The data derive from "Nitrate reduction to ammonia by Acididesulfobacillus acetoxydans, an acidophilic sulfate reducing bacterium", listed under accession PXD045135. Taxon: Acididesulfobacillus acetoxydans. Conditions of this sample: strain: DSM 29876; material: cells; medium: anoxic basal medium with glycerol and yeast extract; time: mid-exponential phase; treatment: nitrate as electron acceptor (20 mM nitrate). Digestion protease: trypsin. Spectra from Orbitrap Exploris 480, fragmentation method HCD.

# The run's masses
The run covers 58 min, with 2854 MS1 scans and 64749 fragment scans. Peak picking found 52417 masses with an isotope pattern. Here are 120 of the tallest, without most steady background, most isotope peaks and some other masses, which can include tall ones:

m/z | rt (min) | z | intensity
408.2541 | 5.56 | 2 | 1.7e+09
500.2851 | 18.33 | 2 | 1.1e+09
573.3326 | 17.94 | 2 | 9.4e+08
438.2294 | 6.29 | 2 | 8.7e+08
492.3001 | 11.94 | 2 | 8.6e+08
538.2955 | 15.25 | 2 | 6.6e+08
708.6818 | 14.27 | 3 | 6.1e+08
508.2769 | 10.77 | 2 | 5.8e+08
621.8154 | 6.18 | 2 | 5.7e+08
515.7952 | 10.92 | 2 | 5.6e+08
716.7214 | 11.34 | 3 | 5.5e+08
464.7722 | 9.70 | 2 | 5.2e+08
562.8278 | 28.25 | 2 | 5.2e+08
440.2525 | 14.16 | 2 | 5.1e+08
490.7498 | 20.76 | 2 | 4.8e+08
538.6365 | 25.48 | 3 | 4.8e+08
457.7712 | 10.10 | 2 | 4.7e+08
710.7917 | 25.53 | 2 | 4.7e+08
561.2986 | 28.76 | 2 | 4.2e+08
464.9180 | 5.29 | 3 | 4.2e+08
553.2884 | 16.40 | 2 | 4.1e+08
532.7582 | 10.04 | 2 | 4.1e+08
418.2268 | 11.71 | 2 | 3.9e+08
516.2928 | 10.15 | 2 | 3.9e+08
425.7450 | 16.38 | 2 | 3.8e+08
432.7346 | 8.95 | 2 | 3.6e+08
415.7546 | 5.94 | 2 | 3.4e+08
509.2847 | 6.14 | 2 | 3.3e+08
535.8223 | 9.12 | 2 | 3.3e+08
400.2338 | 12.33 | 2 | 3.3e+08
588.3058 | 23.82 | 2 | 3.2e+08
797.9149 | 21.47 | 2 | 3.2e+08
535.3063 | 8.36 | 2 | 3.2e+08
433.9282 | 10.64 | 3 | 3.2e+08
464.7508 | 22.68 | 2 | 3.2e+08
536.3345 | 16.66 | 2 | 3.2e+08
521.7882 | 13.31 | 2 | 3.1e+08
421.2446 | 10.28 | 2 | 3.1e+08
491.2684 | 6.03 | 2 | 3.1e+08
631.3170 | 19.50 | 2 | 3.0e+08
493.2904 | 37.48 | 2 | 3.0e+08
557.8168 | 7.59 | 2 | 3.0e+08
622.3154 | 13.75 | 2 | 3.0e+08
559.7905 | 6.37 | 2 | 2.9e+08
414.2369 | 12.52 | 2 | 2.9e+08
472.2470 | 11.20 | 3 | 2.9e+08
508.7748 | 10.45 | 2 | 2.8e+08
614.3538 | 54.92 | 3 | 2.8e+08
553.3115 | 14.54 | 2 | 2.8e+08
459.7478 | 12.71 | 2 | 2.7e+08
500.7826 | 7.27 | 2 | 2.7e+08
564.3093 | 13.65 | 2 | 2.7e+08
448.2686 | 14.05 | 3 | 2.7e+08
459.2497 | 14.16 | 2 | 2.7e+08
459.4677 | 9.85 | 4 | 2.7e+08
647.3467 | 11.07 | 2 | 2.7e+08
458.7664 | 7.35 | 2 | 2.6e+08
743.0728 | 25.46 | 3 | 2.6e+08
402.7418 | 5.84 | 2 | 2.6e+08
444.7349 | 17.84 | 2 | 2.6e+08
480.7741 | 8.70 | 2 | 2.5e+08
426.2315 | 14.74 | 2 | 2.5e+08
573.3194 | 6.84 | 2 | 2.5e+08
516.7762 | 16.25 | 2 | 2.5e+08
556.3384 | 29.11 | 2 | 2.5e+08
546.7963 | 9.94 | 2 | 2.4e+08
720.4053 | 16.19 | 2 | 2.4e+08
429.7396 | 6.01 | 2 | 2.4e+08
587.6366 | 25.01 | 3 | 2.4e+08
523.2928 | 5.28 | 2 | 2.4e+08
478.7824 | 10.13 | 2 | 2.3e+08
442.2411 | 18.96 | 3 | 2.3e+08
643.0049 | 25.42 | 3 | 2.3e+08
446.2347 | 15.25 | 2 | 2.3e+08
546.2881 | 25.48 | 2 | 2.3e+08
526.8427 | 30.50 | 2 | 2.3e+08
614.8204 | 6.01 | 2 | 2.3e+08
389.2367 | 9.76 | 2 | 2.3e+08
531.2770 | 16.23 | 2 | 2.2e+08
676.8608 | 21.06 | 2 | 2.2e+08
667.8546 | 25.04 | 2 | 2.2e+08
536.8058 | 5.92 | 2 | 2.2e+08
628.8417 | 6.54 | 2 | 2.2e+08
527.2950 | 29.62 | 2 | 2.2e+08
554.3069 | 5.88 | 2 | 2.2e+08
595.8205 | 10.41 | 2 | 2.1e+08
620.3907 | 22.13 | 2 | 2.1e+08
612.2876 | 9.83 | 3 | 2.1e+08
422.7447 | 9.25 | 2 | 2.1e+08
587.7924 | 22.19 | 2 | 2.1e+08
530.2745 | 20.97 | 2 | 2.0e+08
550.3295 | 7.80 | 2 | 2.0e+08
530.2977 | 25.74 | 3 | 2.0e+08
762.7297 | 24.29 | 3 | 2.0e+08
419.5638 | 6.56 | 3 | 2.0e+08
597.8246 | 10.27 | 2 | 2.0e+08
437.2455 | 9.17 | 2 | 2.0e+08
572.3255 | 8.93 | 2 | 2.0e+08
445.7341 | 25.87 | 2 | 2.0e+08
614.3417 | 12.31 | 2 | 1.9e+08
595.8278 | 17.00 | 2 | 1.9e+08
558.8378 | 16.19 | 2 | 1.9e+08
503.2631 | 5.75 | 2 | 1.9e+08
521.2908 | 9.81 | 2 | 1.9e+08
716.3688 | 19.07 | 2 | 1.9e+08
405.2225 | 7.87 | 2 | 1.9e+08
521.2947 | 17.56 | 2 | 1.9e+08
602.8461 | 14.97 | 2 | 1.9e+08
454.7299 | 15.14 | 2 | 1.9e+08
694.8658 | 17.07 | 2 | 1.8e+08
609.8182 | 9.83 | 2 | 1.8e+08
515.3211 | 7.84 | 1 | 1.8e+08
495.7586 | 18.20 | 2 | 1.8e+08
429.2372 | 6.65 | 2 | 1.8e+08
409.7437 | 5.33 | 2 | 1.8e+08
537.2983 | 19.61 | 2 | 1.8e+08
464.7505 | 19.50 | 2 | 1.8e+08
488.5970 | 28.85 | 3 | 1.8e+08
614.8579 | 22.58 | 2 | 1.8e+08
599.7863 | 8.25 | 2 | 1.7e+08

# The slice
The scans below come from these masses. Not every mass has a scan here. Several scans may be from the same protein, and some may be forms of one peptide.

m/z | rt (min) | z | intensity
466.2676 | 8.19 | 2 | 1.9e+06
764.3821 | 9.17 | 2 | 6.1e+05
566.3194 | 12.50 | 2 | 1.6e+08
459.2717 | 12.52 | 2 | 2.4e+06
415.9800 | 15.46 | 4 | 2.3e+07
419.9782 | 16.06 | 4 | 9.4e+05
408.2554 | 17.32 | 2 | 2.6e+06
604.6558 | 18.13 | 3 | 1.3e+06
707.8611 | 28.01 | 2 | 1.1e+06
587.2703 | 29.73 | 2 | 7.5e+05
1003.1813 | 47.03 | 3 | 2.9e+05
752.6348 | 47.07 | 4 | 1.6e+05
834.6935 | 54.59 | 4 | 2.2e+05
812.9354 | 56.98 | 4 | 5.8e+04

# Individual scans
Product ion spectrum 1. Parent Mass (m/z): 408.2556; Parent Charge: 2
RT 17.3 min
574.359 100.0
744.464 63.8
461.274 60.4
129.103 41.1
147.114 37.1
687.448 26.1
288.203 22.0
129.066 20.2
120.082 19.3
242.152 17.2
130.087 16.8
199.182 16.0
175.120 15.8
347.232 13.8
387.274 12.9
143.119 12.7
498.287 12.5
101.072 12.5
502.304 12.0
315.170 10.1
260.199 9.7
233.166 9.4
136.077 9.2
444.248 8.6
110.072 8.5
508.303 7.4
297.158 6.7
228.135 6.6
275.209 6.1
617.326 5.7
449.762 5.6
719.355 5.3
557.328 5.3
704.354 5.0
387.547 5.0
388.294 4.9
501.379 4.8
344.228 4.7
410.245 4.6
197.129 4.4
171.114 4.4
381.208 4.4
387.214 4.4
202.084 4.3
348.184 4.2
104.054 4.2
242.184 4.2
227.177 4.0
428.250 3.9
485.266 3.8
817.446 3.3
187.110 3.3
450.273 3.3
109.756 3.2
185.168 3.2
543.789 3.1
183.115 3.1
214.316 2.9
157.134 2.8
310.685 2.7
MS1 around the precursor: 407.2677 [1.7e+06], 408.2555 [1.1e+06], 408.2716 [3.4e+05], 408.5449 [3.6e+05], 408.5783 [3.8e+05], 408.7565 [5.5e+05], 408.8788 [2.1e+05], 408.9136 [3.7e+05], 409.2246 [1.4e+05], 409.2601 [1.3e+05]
Assignment: AGLINSLK (99%)
Source protein: Malate dehydrogenase (Oxaloacetate-decarboxylating) (DEACI_2825, A0A8S0XCG2)
Peak annotations:
- 101.072: a2
- 129.066: b2
- 129.103: y1-18
- 130.087: y1-17
- 143.119: int. GL-28
- 147.114: y1
- 171.114: int. GL
- 199.182: int. LI-28
- 202.084: int. NS
- 227.177: int. LI
- 228.135: int. IN
- 242.152: b3
- 260.199: y2
- 297.158: int. INS-18
- 315.170: int. INS
- 344.228: y6^2
- 347.232: y3
- 444.248: y4-17
- 461.274: y4
- 557.328: y5-17
- 574.359: y5
- 687.448: y6
- 744.464: y7

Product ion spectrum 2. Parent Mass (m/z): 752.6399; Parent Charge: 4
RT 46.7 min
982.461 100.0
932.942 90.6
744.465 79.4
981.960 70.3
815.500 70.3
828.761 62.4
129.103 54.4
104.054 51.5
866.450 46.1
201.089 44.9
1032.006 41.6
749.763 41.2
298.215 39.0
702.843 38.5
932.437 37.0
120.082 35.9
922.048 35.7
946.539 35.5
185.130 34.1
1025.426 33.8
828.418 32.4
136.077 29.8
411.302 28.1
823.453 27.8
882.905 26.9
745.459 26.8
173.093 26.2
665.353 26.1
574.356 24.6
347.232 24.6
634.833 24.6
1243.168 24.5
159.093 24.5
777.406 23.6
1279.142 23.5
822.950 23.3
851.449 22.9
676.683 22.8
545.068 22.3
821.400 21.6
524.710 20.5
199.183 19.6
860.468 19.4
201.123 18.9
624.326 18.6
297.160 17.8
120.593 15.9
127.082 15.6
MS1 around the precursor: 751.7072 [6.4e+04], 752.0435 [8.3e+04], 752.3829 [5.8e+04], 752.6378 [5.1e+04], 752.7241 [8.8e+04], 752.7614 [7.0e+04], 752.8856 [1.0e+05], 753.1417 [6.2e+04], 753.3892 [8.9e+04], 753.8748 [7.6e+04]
Against scan 1, this peptide measures about 2192.03 Da heavier. Shared peaks include scan 1's y3, y5 and y7.
Assignment: AEMDIPVFHDDQHGTAVVVMAGLINSLK (90%)
Source protein: Malate dehydrogenase (Oxaloacetate-decarboxylating) (DEACI_2825, A0A8S0XCG2)
Peak annotations:
- 104.054: imm M
- 120.082: imm F
- 129.103: y1-18
- 173.093: a2
- 201.089: b2
- 298.215: int. VVV
- 347.232: y3
- 574.356: y5
- 744.465: y7
- 815.500: y8
- 860.468: y17-18^2
- 882.905: b16^2
- 932.437: b17^2
- 946.539: y9
- 981.960: b18^2
- 982.461: b18^2 M+1

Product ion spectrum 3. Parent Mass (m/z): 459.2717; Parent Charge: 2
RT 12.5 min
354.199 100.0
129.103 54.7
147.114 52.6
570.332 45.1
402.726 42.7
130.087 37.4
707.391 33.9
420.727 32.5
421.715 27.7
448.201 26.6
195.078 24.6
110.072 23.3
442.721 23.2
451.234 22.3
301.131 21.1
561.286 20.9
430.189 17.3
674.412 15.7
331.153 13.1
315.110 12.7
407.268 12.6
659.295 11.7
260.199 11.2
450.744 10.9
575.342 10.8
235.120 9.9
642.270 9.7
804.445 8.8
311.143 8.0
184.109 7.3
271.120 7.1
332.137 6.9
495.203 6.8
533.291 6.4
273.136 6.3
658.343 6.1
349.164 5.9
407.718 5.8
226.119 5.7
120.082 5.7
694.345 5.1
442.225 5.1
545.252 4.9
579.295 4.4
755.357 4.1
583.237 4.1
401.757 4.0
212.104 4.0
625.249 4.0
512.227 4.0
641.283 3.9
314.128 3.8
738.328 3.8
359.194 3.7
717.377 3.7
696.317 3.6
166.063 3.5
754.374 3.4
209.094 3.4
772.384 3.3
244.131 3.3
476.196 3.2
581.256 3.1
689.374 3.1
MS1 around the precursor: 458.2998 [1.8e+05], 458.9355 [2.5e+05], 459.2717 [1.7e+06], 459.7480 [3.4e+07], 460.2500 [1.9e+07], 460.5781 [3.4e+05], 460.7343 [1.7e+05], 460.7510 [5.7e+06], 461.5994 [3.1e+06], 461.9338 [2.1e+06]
Assignment: DKVVETVK (60%)
Source protein: Malate dehydrogenase (Oxaloacetate-decarboxylating) (DEACI_2825, A0A8S0XCG2), if the peptide is right
Peak annotations:
- 129.103: y1-18
- 130.087: y1-17
- 147.114: y1
- 226.119: b2-18
- 244.131: b2
- 401.757: y7^2
- 575.342: y5
- 674.412: y6

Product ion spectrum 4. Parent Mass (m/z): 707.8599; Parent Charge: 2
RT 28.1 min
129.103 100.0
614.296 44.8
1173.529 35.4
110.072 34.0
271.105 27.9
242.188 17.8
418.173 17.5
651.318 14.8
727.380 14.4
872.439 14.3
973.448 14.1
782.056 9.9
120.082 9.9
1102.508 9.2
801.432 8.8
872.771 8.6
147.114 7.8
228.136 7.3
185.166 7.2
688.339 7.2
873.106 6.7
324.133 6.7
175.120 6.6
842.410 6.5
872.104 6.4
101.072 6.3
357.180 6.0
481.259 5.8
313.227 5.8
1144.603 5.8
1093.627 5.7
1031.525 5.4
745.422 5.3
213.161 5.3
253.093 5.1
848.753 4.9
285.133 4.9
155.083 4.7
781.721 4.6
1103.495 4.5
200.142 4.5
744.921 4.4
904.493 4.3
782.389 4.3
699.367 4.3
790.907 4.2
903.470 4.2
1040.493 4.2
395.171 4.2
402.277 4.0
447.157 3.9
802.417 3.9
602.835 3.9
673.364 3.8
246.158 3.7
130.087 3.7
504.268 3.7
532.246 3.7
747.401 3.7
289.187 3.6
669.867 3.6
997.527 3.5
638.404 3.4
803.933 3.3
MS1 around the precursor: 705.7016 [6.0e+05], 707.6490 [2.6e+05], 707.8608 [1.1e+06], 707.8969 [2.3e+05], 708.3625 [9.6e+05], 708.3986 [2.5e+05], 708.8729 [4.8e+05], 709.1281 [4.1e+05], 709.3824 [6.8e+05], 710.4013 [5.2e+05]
Assignment: LKAEMDIPVFHD (99%)
Source protein: Malate dehydrogenase (Oxaloacetate-decarboxylating) (DEACI_2825, A0A8S0XCG2)
Peak annotations:
- 110.072: imm H
- 120.082: imm F
- 200.142: int. KA
- 242.188: b2
- 253.093: y2-18
- 271.105: y2
- 285.133: int. FH
- 313.227: b3
- 418.173: y3
- 447.157: int. AEMD
- 481.259: int. PVFH
- 614.296: y5
- 651.318: y11^2
- 688.339: b6
- 727.380: y6
- 801.432: b7
- 842.410: y7
- 973.448: y8
- 1144.603: b10
- 1173.529: y10

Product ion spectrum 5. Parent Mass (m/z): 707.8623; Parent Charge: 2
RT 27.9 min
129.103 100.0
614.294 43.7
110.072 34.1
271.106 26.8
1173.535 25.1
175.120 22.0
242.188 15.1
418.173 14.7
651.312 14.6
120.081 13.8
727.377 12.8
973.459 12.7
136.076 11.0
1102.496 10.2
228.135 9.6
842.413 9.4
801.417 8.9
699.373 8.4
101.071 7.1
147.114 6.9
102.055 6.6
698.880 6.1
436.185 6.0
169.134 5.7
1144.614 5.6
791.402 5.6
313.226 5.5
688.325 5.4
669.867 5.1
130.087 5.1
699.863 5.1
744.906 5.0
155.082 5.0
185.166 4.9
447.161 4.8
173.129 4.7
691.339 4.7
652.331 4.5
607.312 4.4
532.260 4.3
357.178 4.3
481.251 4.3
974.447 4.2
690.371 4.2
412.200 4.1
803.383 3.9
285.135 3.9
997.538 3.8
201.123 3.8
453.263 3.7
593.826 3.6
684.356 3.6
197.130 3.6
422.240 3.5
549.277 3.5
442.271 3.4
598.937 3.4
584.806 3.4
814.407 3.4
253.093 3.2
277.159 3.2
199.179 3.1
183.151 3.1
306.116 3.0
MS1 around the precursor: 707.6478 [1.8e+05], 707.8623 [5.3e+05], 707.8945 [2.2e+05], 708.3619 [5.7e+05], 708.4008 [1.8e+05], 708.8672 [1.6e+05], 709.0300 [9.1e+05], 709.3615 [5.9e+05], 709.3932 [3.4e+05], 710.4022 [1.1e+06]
The same precursor as scan 4 and at about the same time. The peaks in common include that scan's y2, y3, y5, y6, y7, y8, y10 and y11^2.
Assignment: LKAEMDIPVFHD (99%)
Source protein: Malate dehydrogenase (Oxaloacetate-decarboxylating) (DEACI_2825, A0A8S0XCG2)
Peak annotations:
- 102.055: imm E
- 110.072: imm H
- 120.081: imm F
- 169.134: int. PV-28
- 197.130: int. PV
- 242.188: b2
- 253.093: y2-18
- 271.106: y2
- 285.135: int. FH
- 313.226: b3
- 418.173: y3
- 442.271: b4
- 614.294: y5
- 651.312: y11^2
- 688.325: b6
- 727.377: y6
- 801.417: b7
- 842.413: y7
- 973.459: y8
- 997.538: b9
- 1102.496: y9
- 1144.614: b10
- 1173.535: y10

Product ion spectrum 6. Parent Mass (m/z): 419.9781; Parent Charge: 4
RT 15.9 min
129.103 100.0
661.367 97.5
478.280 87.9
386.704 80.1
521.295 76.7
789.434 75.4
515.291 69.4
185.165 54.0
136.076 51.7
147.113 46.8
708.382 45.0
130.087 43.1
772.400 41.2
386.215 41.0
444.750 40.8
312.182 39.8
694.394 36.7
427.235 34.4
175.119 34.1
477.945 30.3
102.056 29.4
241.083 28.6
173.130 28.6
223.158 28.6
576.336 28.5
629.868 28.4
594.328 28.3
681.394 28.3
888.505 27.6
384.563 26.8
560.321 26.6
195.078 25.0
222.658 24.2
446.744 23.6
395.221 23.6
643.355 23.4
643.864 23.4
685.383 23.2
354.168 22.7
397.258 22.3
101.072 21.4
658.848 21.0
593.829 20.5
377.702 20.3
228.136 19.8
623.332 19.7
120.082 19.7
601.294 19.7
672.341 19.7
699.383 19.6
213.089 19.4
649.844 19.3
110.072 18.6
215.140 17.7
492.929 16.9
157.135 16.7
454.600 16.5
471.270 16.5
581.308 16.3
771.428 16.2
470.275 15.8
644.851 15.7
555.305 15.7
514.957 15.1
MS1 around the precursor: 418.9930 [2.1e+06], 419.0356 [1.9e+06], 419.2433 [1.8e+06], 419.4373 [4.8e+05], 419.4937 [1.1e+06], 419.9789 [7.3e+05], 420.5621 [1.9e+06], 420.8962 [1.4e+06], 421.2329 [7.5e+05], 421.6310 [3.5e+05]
Assignment: SLREDALKLH(+15.99)ADHR (35%)
Source protein: Malate dehydrogenase (Oxaloacetate-decarboxylating) (DEACI_2825, A0A8S0XCG2), if the peptide is right
Peak annotations:
- 102.056: imm E
- 110.072: imm H
- 173.130: a2
- 175.119: y1
- 312.182: y2
- 446.744: y7^2
- 492.929: y12^3
- 601.294: b5
- 672.341: b6

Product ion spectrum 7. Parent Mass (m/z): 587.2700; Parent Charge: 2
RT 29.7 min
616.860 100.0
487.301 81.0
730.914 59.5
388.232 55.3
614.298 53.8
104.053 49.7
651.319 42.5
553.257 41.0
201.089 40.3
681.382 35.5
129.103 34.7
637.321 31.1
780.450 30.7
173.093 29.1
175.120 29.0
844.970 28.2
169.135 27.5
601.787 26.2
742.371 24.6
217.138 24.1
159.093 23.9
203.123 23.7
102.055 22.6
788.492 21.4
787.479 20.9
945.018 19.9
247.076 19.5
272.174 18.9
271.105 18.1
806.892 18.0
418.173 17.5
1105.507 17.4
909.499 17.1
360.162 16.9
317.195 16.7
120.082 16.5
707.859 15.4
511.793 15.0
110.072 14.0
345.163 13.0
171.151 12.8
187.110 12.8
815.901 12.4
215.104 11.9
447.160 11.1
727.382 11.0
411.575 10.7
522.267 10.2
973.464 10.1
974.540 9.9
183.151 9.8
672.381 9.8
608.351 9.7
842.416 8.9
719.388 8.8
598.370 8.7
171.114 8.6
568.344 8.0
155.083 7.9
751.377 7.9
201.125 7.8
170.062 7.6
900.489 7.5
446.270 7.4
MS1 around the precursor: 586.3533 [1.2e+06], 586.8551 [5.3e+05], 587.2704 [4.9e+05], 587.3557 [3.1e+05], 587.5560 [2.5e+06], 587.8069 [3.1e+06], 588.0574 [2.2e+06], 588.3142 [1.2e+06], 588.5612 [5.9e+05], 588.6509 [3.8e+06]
Against scan 4, this peptide measures about 241.18 Da lighter. Shared peaks include scan 4's y2, y3, y5, y6, y7 and y8. Moved by the same mass: that scan's b6 to 447.160 (b4 here).
Assignment: AEMDIPVFHD (90%)
Source protein: Malate dehydrogenase (Oxaloacetate-decarboxylating) (DEACI_2825, A0A8S0XCG2)
Peak annotations:
- 102.055: imm E
- 104.053: imm M
- 110.072: imm H
- 120.082: imm F
- 173.093: a2
- 201.089: b2
- 271.105: y2
- 418.173: y3
- 447.160: b4
- 614.298: y5
- 727.382: y6
- 842.416: y7
- 973.464: y8

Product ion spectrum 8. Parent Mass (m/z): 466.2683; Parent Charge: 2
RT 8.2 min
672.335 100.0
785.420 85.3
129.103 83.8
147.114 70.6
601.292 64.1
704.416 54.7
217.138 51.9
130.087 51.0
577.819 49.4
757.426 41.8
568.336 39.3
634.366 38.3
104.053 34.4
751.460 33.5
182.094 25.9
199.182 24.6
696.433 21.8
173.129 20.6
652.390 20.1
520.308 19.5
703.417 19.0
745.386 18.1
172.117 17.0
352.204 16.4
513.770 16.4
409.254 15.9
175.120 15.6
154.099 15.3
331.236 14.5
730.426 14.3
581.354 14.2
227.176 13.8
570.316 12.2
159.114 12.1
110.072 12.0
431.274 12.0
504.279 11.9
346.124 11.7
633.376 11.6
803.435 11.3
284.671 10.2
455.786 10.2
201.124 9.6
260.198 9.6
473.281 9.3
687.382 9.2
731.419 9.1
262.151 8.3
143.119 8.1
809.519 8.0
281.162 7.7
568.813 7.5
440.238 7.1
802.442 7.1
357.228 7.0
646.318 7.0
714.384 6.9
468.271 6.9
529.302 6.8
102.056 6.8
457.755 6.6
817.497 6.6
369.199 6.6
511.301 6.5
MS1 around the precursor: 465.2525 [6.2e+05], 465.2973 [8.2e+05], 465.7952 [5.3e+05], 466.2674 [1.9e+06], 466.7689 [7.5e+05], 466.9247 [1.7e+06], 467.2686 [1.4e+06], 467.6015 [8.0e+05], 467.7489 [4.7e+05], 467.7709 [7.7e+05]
Assignment: SLREDALK (98%)
Source protein: Malate dehydrogenase (Oxaloacetate-decarboxylating) (DEACI_2825, A0A8S0XCG2)
Peak annotations:
- 102.056: imm E
- 129.103: y1-18
- 130.087: y1-17
- 147.114: y1
- 173.129: a2
- 201.124: b2
- 260.198: y2
- 331.236: y3
- 357.228: b3
- 457.755: prec-17^2
- 601.292: b5
- 672.335: b6
- 714.384: y6-17
- 757.426: a7
- 785.420: b7
Likely interfering peptide: MLDETLKHAGRK (3+), giving y4 431.274, y5 568.336, y6 696.433, y7 809.519

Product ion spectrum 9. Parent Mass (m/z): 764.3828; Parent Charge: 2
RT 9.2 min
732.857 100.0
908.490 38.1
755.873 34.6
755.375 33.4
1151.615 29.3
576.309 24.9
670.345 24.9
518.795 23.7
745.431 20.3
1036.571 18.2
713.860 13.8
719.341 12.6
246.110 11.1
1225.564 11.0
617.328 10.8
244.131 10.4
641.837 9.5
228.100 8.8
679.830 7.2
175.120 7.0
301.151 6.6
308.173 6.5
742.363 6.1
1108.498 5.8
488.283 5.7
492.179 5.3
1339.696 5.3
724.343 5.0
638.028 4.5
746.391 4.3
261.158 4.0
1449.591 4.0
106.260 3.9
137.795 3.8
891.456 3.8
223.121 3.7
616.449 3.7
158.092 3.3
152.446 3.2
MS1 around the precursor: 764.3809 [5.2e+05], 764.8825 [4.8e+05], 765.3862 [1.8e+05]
Assignment: TSGMN(+0.98)KYKEEIAR (99%)
Source protein: Malate dehydrogenase (Oxaloacetate-decarboxylating) (DEACI_2825, A0A8S0XCG2)
Peak annotations:
- 158.092: y1-17
- 175.120: y1
- 228.100: b3-18
- 244.131: int. N(+0.98)K
- 246.110: b3
- 488.283: y4
- 492.179: b5
- 518.795: y8^2
- 576.309: y9^2
- 617.328: y5
- 641.837: y10^2
- 670.345: y11^2
- 713.860: y12^2
- 745.431: y6
- 755.375: prec-18^2
- 755.873: prec-17^2
- 891.456: y7-17
- 908.490: y7
- 1036.571: y8
- 1151.615: y9
- 1339.696: y11

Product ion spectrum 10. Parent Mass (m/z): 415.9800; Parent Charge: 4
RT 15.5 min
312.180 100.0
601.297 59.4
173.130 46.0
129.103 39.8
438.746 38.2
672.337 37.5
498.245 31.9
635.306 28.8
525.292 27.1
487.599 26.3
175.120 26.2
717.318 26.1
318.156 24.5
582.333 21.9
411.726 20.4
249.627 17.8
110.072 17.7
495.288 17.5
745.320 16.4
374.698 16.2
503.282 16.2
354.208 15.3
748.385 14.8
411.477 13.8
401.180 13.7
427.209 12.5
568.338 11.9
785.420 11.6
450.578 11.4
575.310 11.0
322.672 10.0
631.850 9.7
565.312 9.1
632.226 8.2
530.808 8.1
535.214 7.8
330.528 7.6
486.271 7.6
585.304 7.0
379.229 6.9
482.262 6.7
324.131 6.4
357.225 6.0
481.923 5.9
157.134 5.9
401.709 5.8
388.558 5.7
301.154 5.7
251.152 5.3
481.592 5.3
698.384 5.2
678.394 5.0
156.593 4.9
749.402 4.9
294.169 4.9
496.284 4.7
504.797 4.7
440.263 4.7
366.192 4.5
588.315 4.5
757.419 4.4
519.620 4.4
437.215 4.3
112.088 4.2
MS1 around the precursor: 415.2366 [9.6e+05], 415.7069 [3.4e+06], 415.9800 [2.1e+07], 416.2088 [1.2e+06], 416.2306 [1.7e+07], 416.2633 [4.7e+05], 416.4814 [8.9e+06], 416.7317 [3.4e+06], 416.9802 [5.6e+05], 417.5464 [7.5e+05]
Relative to scan 8, this peptide measures about 729.37 Da heavier. The peaks in common include scan 8's b3, b5, b6 and b7.
Assignment: SLREDALKLHADHR (99%)
Source protein: Malate dehydrogenase (Oxaloacetate-decarboxylating) (DEACI_2825, A0A8S0XCG2)
Peak annotations:
- 110.072: imm H
- 112.088: imm R-17
- 156.593: y2^2
- 173.130: a2
- 175.120: y1
- 249.627: y4^2
- 251.152: int. LH
- 294.169: y2-18
- 301.154: b5^2
- 312.180: y2
- 318.156: y5^2
- 324.131: int. HAD
- 330.528: y8^3
- 354.208: y9^3
- 357.225: b3
- 374.698: y6^2
- 388.558: b10^3
- 401.180: int. RED
- 411.477: prec-18^4
- 411.726: prec-17^4
- 427.209: y3
- 437.215: int. LHAD
- 438.746: y7^2
- 450.578: b12^3
- 486.271: b4
- 487.599: y12^3
- 495.288: y8^2
- 498.245: y4
- 504.797: b9-18^2
- 525.292: y13^3
- 530.808: y9^2
- 582.333: b10^2
- 588.315: y10^2
- 601.297: b5
- 635.306: y5
- 672.337: b6
- 748.385: y6
- 785.420: b7

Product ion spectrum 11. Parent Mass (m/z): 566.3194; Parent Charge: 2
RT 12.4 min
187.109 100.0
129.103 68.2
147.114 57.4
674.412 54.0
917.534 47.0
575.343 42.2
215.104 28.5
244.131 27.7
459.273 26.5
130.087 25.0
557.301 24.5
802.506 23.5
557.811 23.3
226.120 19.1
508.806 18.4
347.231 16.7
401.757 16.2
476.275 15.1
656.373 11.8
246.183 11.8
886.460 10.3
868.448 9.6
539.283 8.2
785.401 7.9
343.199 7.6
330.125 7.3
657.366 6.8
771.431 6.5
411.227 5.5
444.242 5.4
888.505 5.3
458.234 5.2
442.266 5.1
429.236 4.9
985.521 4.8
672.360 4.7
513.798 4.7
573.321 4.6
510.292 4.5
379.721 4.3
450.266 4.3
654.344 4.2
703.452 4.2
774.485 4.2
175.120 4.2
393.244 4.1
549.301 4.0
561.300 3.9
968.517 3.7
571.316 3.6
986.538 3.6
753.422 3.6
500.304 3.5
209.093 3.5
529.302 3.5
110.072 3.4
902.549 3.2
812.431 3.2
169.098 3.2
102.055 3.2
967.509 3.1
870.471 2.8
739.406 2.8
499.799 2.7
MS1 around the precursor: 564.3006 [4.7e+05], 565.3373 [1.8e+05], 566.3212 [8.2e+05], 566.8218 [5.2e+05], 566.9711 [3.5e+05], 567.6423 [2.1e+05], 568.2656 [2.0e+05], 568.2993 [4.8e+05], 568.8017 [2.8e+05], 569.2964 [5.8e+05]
Assignment: DVDKVVETVK (99%)
Source protein: Malate dehydrogenase (Oxaloacetate-decarboxylating) (DEACI_2825, A0A8S0XCG2)
Peak annotations:
- 102.055: imm E
- 129.103: y1-18
- 130.087: y1-17
- 147.114: y1
- 187.109: a2
- 215.104: b2
- 244.131: int. DK
- 246.183: y2
- 343.199: int. VDK
- 347.231: y3
- 393.244: y7-17^2
- 401.757: y7^2
- 429.236: int. VVET
- 442.266: int. VDKV
- 450.266: y8-18^2
- 458.234: b4
- 459.273: y8^2
- 476.275: y4
- 499.799: y9-18^2
- 508.806: y9^2
- 529.302: a5
- 539.283: b5-18
- 557.301: b5
- 557.811: prec-17^2
- 575.343: y5
- 656.373: b6
- 674.412: y6
- 785.401: b7
- 802.506: y7
- 868.448: b8-18
- 886.460: b8
- 917.534: y8
- 967.509: b9-18
- 968.517: b9-18 M+1
- 985.521: b9

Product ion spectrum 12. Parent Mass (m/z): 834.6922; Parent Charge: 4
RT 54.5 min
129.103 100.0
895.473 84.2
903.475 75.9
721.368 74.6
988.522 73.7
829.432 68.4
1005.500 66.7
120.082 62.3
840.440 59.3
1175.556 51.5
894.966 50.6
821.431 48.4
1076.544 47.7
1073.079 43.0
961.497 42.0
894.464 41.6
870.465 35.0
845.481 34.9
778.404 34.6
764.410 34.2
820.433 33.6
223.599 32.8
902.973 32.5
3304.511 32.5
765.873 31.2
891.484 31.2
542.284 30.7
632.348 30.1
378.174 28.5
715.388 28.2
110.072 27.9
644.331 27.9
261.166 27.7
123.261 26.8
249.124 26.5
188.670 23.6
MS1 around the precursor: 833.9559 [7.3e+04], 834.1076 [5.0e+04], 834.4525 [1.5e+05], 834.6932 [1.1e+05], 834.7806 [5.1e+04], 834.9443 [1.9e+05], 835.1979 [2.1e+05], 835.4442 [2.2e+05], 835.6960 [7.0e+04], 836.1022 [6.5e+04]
Assignment: EM(+15.99)VKGDLAEALKGADIFIGVSVANAVTQDMVK (60%)
Source protein: Malate dehydrogenase (Oxaloacetate-decarboxylating) (DEACI_2825, A0A8S0XCG2), if the peptide is right
Peak annotations:
- 120.082: imm F
- 129.103: y1-18
- 715.388: b14^2
- 721.368: y6
- 820.433: y7
- 829.432: b16^2
- 891.484: y8
- 894.464: b17-17^2
- 894.966: b17-17^2 M+1
- 895.473: b17-17^2 M+2
- 902.973: b17^2
- 1005.500: y9
- 1073.079: y21-18^2
- 1076.544: y10

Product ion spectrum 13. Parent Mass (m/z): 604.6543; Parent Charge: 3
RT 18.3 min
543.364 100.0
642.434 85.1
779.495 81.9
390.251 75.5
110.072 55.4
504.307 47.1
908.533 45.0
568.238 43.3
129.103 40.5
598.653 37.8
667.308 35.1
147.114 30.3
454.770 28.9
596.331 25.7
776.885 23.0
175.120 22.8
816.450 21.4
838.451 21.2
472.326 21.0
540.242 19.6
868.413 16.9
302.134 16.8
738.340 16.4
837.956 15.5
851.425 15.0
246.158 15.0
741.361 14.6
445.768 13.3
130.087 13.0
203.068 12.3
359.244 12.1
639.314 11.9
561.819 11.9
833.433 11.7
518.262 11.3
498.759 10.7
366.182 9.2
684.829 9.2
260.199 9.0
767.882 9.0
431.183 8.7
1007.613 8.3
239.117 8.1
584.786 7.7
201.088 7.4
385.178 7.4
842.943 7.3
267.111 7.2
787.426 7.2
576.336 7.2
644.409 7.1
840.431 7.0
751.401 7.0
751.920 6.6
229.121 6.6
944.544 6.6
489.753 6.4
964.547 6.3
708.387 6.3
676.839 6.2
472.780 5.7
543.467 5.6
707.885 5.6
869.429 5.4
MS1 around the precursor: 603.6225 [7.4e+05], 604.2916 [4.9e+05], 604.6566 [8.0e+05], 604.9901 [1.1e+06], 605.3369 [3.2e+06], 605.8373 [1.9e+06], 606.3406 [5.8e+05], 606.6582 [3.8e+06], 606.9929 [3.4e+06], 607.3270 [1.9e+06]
Assignment: HTNREMVKGDLAEALK (99%)
Source protein: Malate dehydrogenase (Oxaloacetate-decarboxylating) (DEACI_2825, A0A8S0XCG2)
Peak annotations:
- 110.072: imm H
- 129.103: y1-18
- 130.087: y1-17
- 147.114: y1
- 239.117: b2
- 260.199: y2
- 385.178: b6^2
- 472.780: y9^2
- 489.753: b8-18^2
- 498.759: b8^2
- 518.262: b9-18^2
- 584.786: b10^2
- 598.653: prec-18^3
- 644.409: y6
- 676.839: b12^2
- 741.361: b13^2
- 767.882: b14-18^2
- 776.885: b14^2
- 787.426: y14^2
- 816.450: y8
- 833.433: b15^2
- 837.956: y15^2
- 838.451: y15^2 M+1
- 868.413: b7
- 944.544: y9
Likely interfering peptide: SDVEHVALLAR (2+), giving y1 175.120, b2 203.068, y2 246.158, b3 302.134, y3 359.244, b4 431.183, y4 472.326, y5 543.364, b5 568.238, y6 642.434, b6 667.308, y7 779.495, y8 908.533, y9 1007.613

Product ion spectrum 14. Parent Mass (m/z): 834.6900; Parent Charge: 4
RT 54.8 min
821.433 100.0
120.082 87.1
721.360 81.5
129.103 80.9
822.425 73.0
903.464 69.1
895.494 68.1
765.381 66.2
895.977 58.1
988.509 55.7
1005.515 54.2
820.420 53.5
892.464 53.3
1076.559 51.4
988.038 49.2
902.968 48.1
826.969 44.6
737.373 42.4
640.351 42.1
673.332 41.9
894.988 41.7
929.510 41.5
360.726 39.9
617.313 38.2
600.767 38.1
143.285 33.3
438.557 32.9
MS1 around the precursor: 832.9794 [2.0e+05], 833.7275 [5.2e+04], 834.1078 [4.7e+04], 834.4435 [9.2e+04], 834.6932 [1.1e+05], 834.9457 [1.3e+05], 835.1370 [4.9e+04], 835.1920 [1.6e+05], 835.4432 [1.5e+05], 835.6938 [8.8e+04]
Assignment: EM(+15.99)VKGDLAEALKGADIFIGVSVANAVTQDMVK (60%)
Source protein: Malate dehydrogenase (Oxaloacetate-decarboxylating) (DEACI_2825, A0A8S0XCG2), if the peptide is right
Peak annotations:
- 120.082: imm F
- 129.103: y1-18
- 721.360: y6
- 820.420: y7
- 902.968: b17^2
- 903.464: b17^2 M+1
- 988.038: b19^2
- 1005.515: y9
- 1076.559: y10

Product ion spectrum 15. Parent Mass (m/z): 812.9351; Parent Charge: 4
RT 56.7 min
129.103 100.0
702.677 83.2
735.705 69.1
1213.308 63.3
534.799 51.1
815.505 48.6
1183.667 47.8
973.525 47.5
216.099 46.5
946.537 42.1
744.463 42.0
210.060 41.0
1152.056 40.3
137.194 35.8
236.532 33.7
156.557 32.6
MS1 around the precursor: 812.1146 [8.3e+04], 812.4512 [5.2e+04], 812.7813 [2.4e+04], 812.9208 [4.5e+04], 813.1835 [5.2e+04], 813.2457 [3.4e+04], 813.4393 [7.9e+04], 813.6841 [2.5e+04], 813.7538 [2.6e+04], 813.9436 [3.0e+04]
Against scan 2, the neutral mass is about 241.18 Da heavier. Shared peaks include that scan's y7, y8 and y9.
Assignment: LKAEMDIPVFHDDQHGTAVVVMAGLINSLK (60%)
Source protein: Malate dehydrogenase (Oxaloacetate-decarboxylating) (DEACI_2825, A0A8S0XCG2), if the peptide is right
Peak annotations:
- 129.103: y1-18
- 744.463: y7
- 815.505: y8
- 946.537: y9
- 1152.056: b21^2

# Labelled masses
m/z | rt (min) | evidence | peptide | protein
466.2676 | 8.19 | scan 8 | SLREDALK | Malate dehydrogenase (Oxaloacetate-decarboxylating) (A0A8S0XCG2)
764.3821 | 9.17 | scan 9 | TSGMN(+0.98)KYKEEIAR | Malate dehydrogenase (Oxaloacetate-decarboxylating) (A0A8S0XCG2)
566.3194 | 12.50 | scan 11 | DVDKVVETVK | Malate dehydrogenase (Oxaloacetate-decarboxylating) (A0A8S0XCG2)
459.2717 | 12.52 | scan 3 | DKVVETVK (uncertain) | Malate dehydrogenase (Oxaloacetate-decarboxylating) (A0A8S0XCG2), if the peptide is right
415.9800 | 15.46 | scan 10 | SLREDALKLHADHR | Malate dehydrogenase (Oxaloacetate-decarboxylating) (A0A8S0XCG2)
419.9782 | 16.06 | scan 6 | SLREDALKLH(+15.99)ADHR (only a guess) | Malate dehydrogenase (Oxaloacetate-decarboxylating) (A0A8S0XCG2), if the peptide is right
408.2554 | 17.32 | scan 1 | AGLINSLK | Malate dehydrogenase (Oxaloacetate-decarboxylating) (A0A8S0XCG2)
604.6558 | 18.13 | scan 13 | HTNREMVKGDLAEALK | Malate dehydrogenase (Oxaloacetate-decarboxylating) (A0A8S0XCG2)
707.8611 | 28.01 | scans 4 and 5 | LKAEMDIPVFHD | Malate dehydrogenase (Oxaloacetate-decarboxylating) (A0A8S0XCG2)
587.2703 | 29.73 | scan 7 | AEMDIPVFHD | Malate dehydrogenase (Oxaloacetate-decarboxylating) (A0A8S0XCG2)
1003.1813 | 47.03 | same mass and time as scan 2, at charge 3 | AEMDIPVFHDDQHGTAVVVMAGLINSLK | Malate dehydrogenase (Oxaloacetate-decarboxylating) (A0A8S0XCG2)
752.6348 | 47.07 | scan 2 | AEMDIPVFHDDQHGTAVVVMAGLINSLK | Malate dehydrogenase (Oxaloacetate-decarboxylating) (A0A8S0XCG2)
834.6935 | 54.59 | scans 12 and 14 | EM(+15.99)VKGDLAEALKGADIFIGVSVANAVTQDMVK (uncertain) | Malate dehydrogenase (Oxaloacetate-decarboxylating) (A0A8S0XCG2), if the peptide is right
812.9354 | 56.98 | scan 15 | LKAEMDIPVFHDDQHGTAVVVMAGLINSLK (uncertain) | Malate dehydrogenase (Oxaloacetate-decarboxylating) (A0A8S0XCG2), if the peptide is right

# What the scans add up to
- Scans 1, 2, 4, 5, 7, 8, 9, 10, 11 and 13: 9 peptides of Malate dehydrogenase (Oxaloacetate-decarboxylating) (DEACI_2825, A0A8S0XCG2). These scans cover residues 2-15, 112-121, 147-176 and 225-253 of its 409 residues. Scans 3, 6, 12, 14 and 15 may belong here too.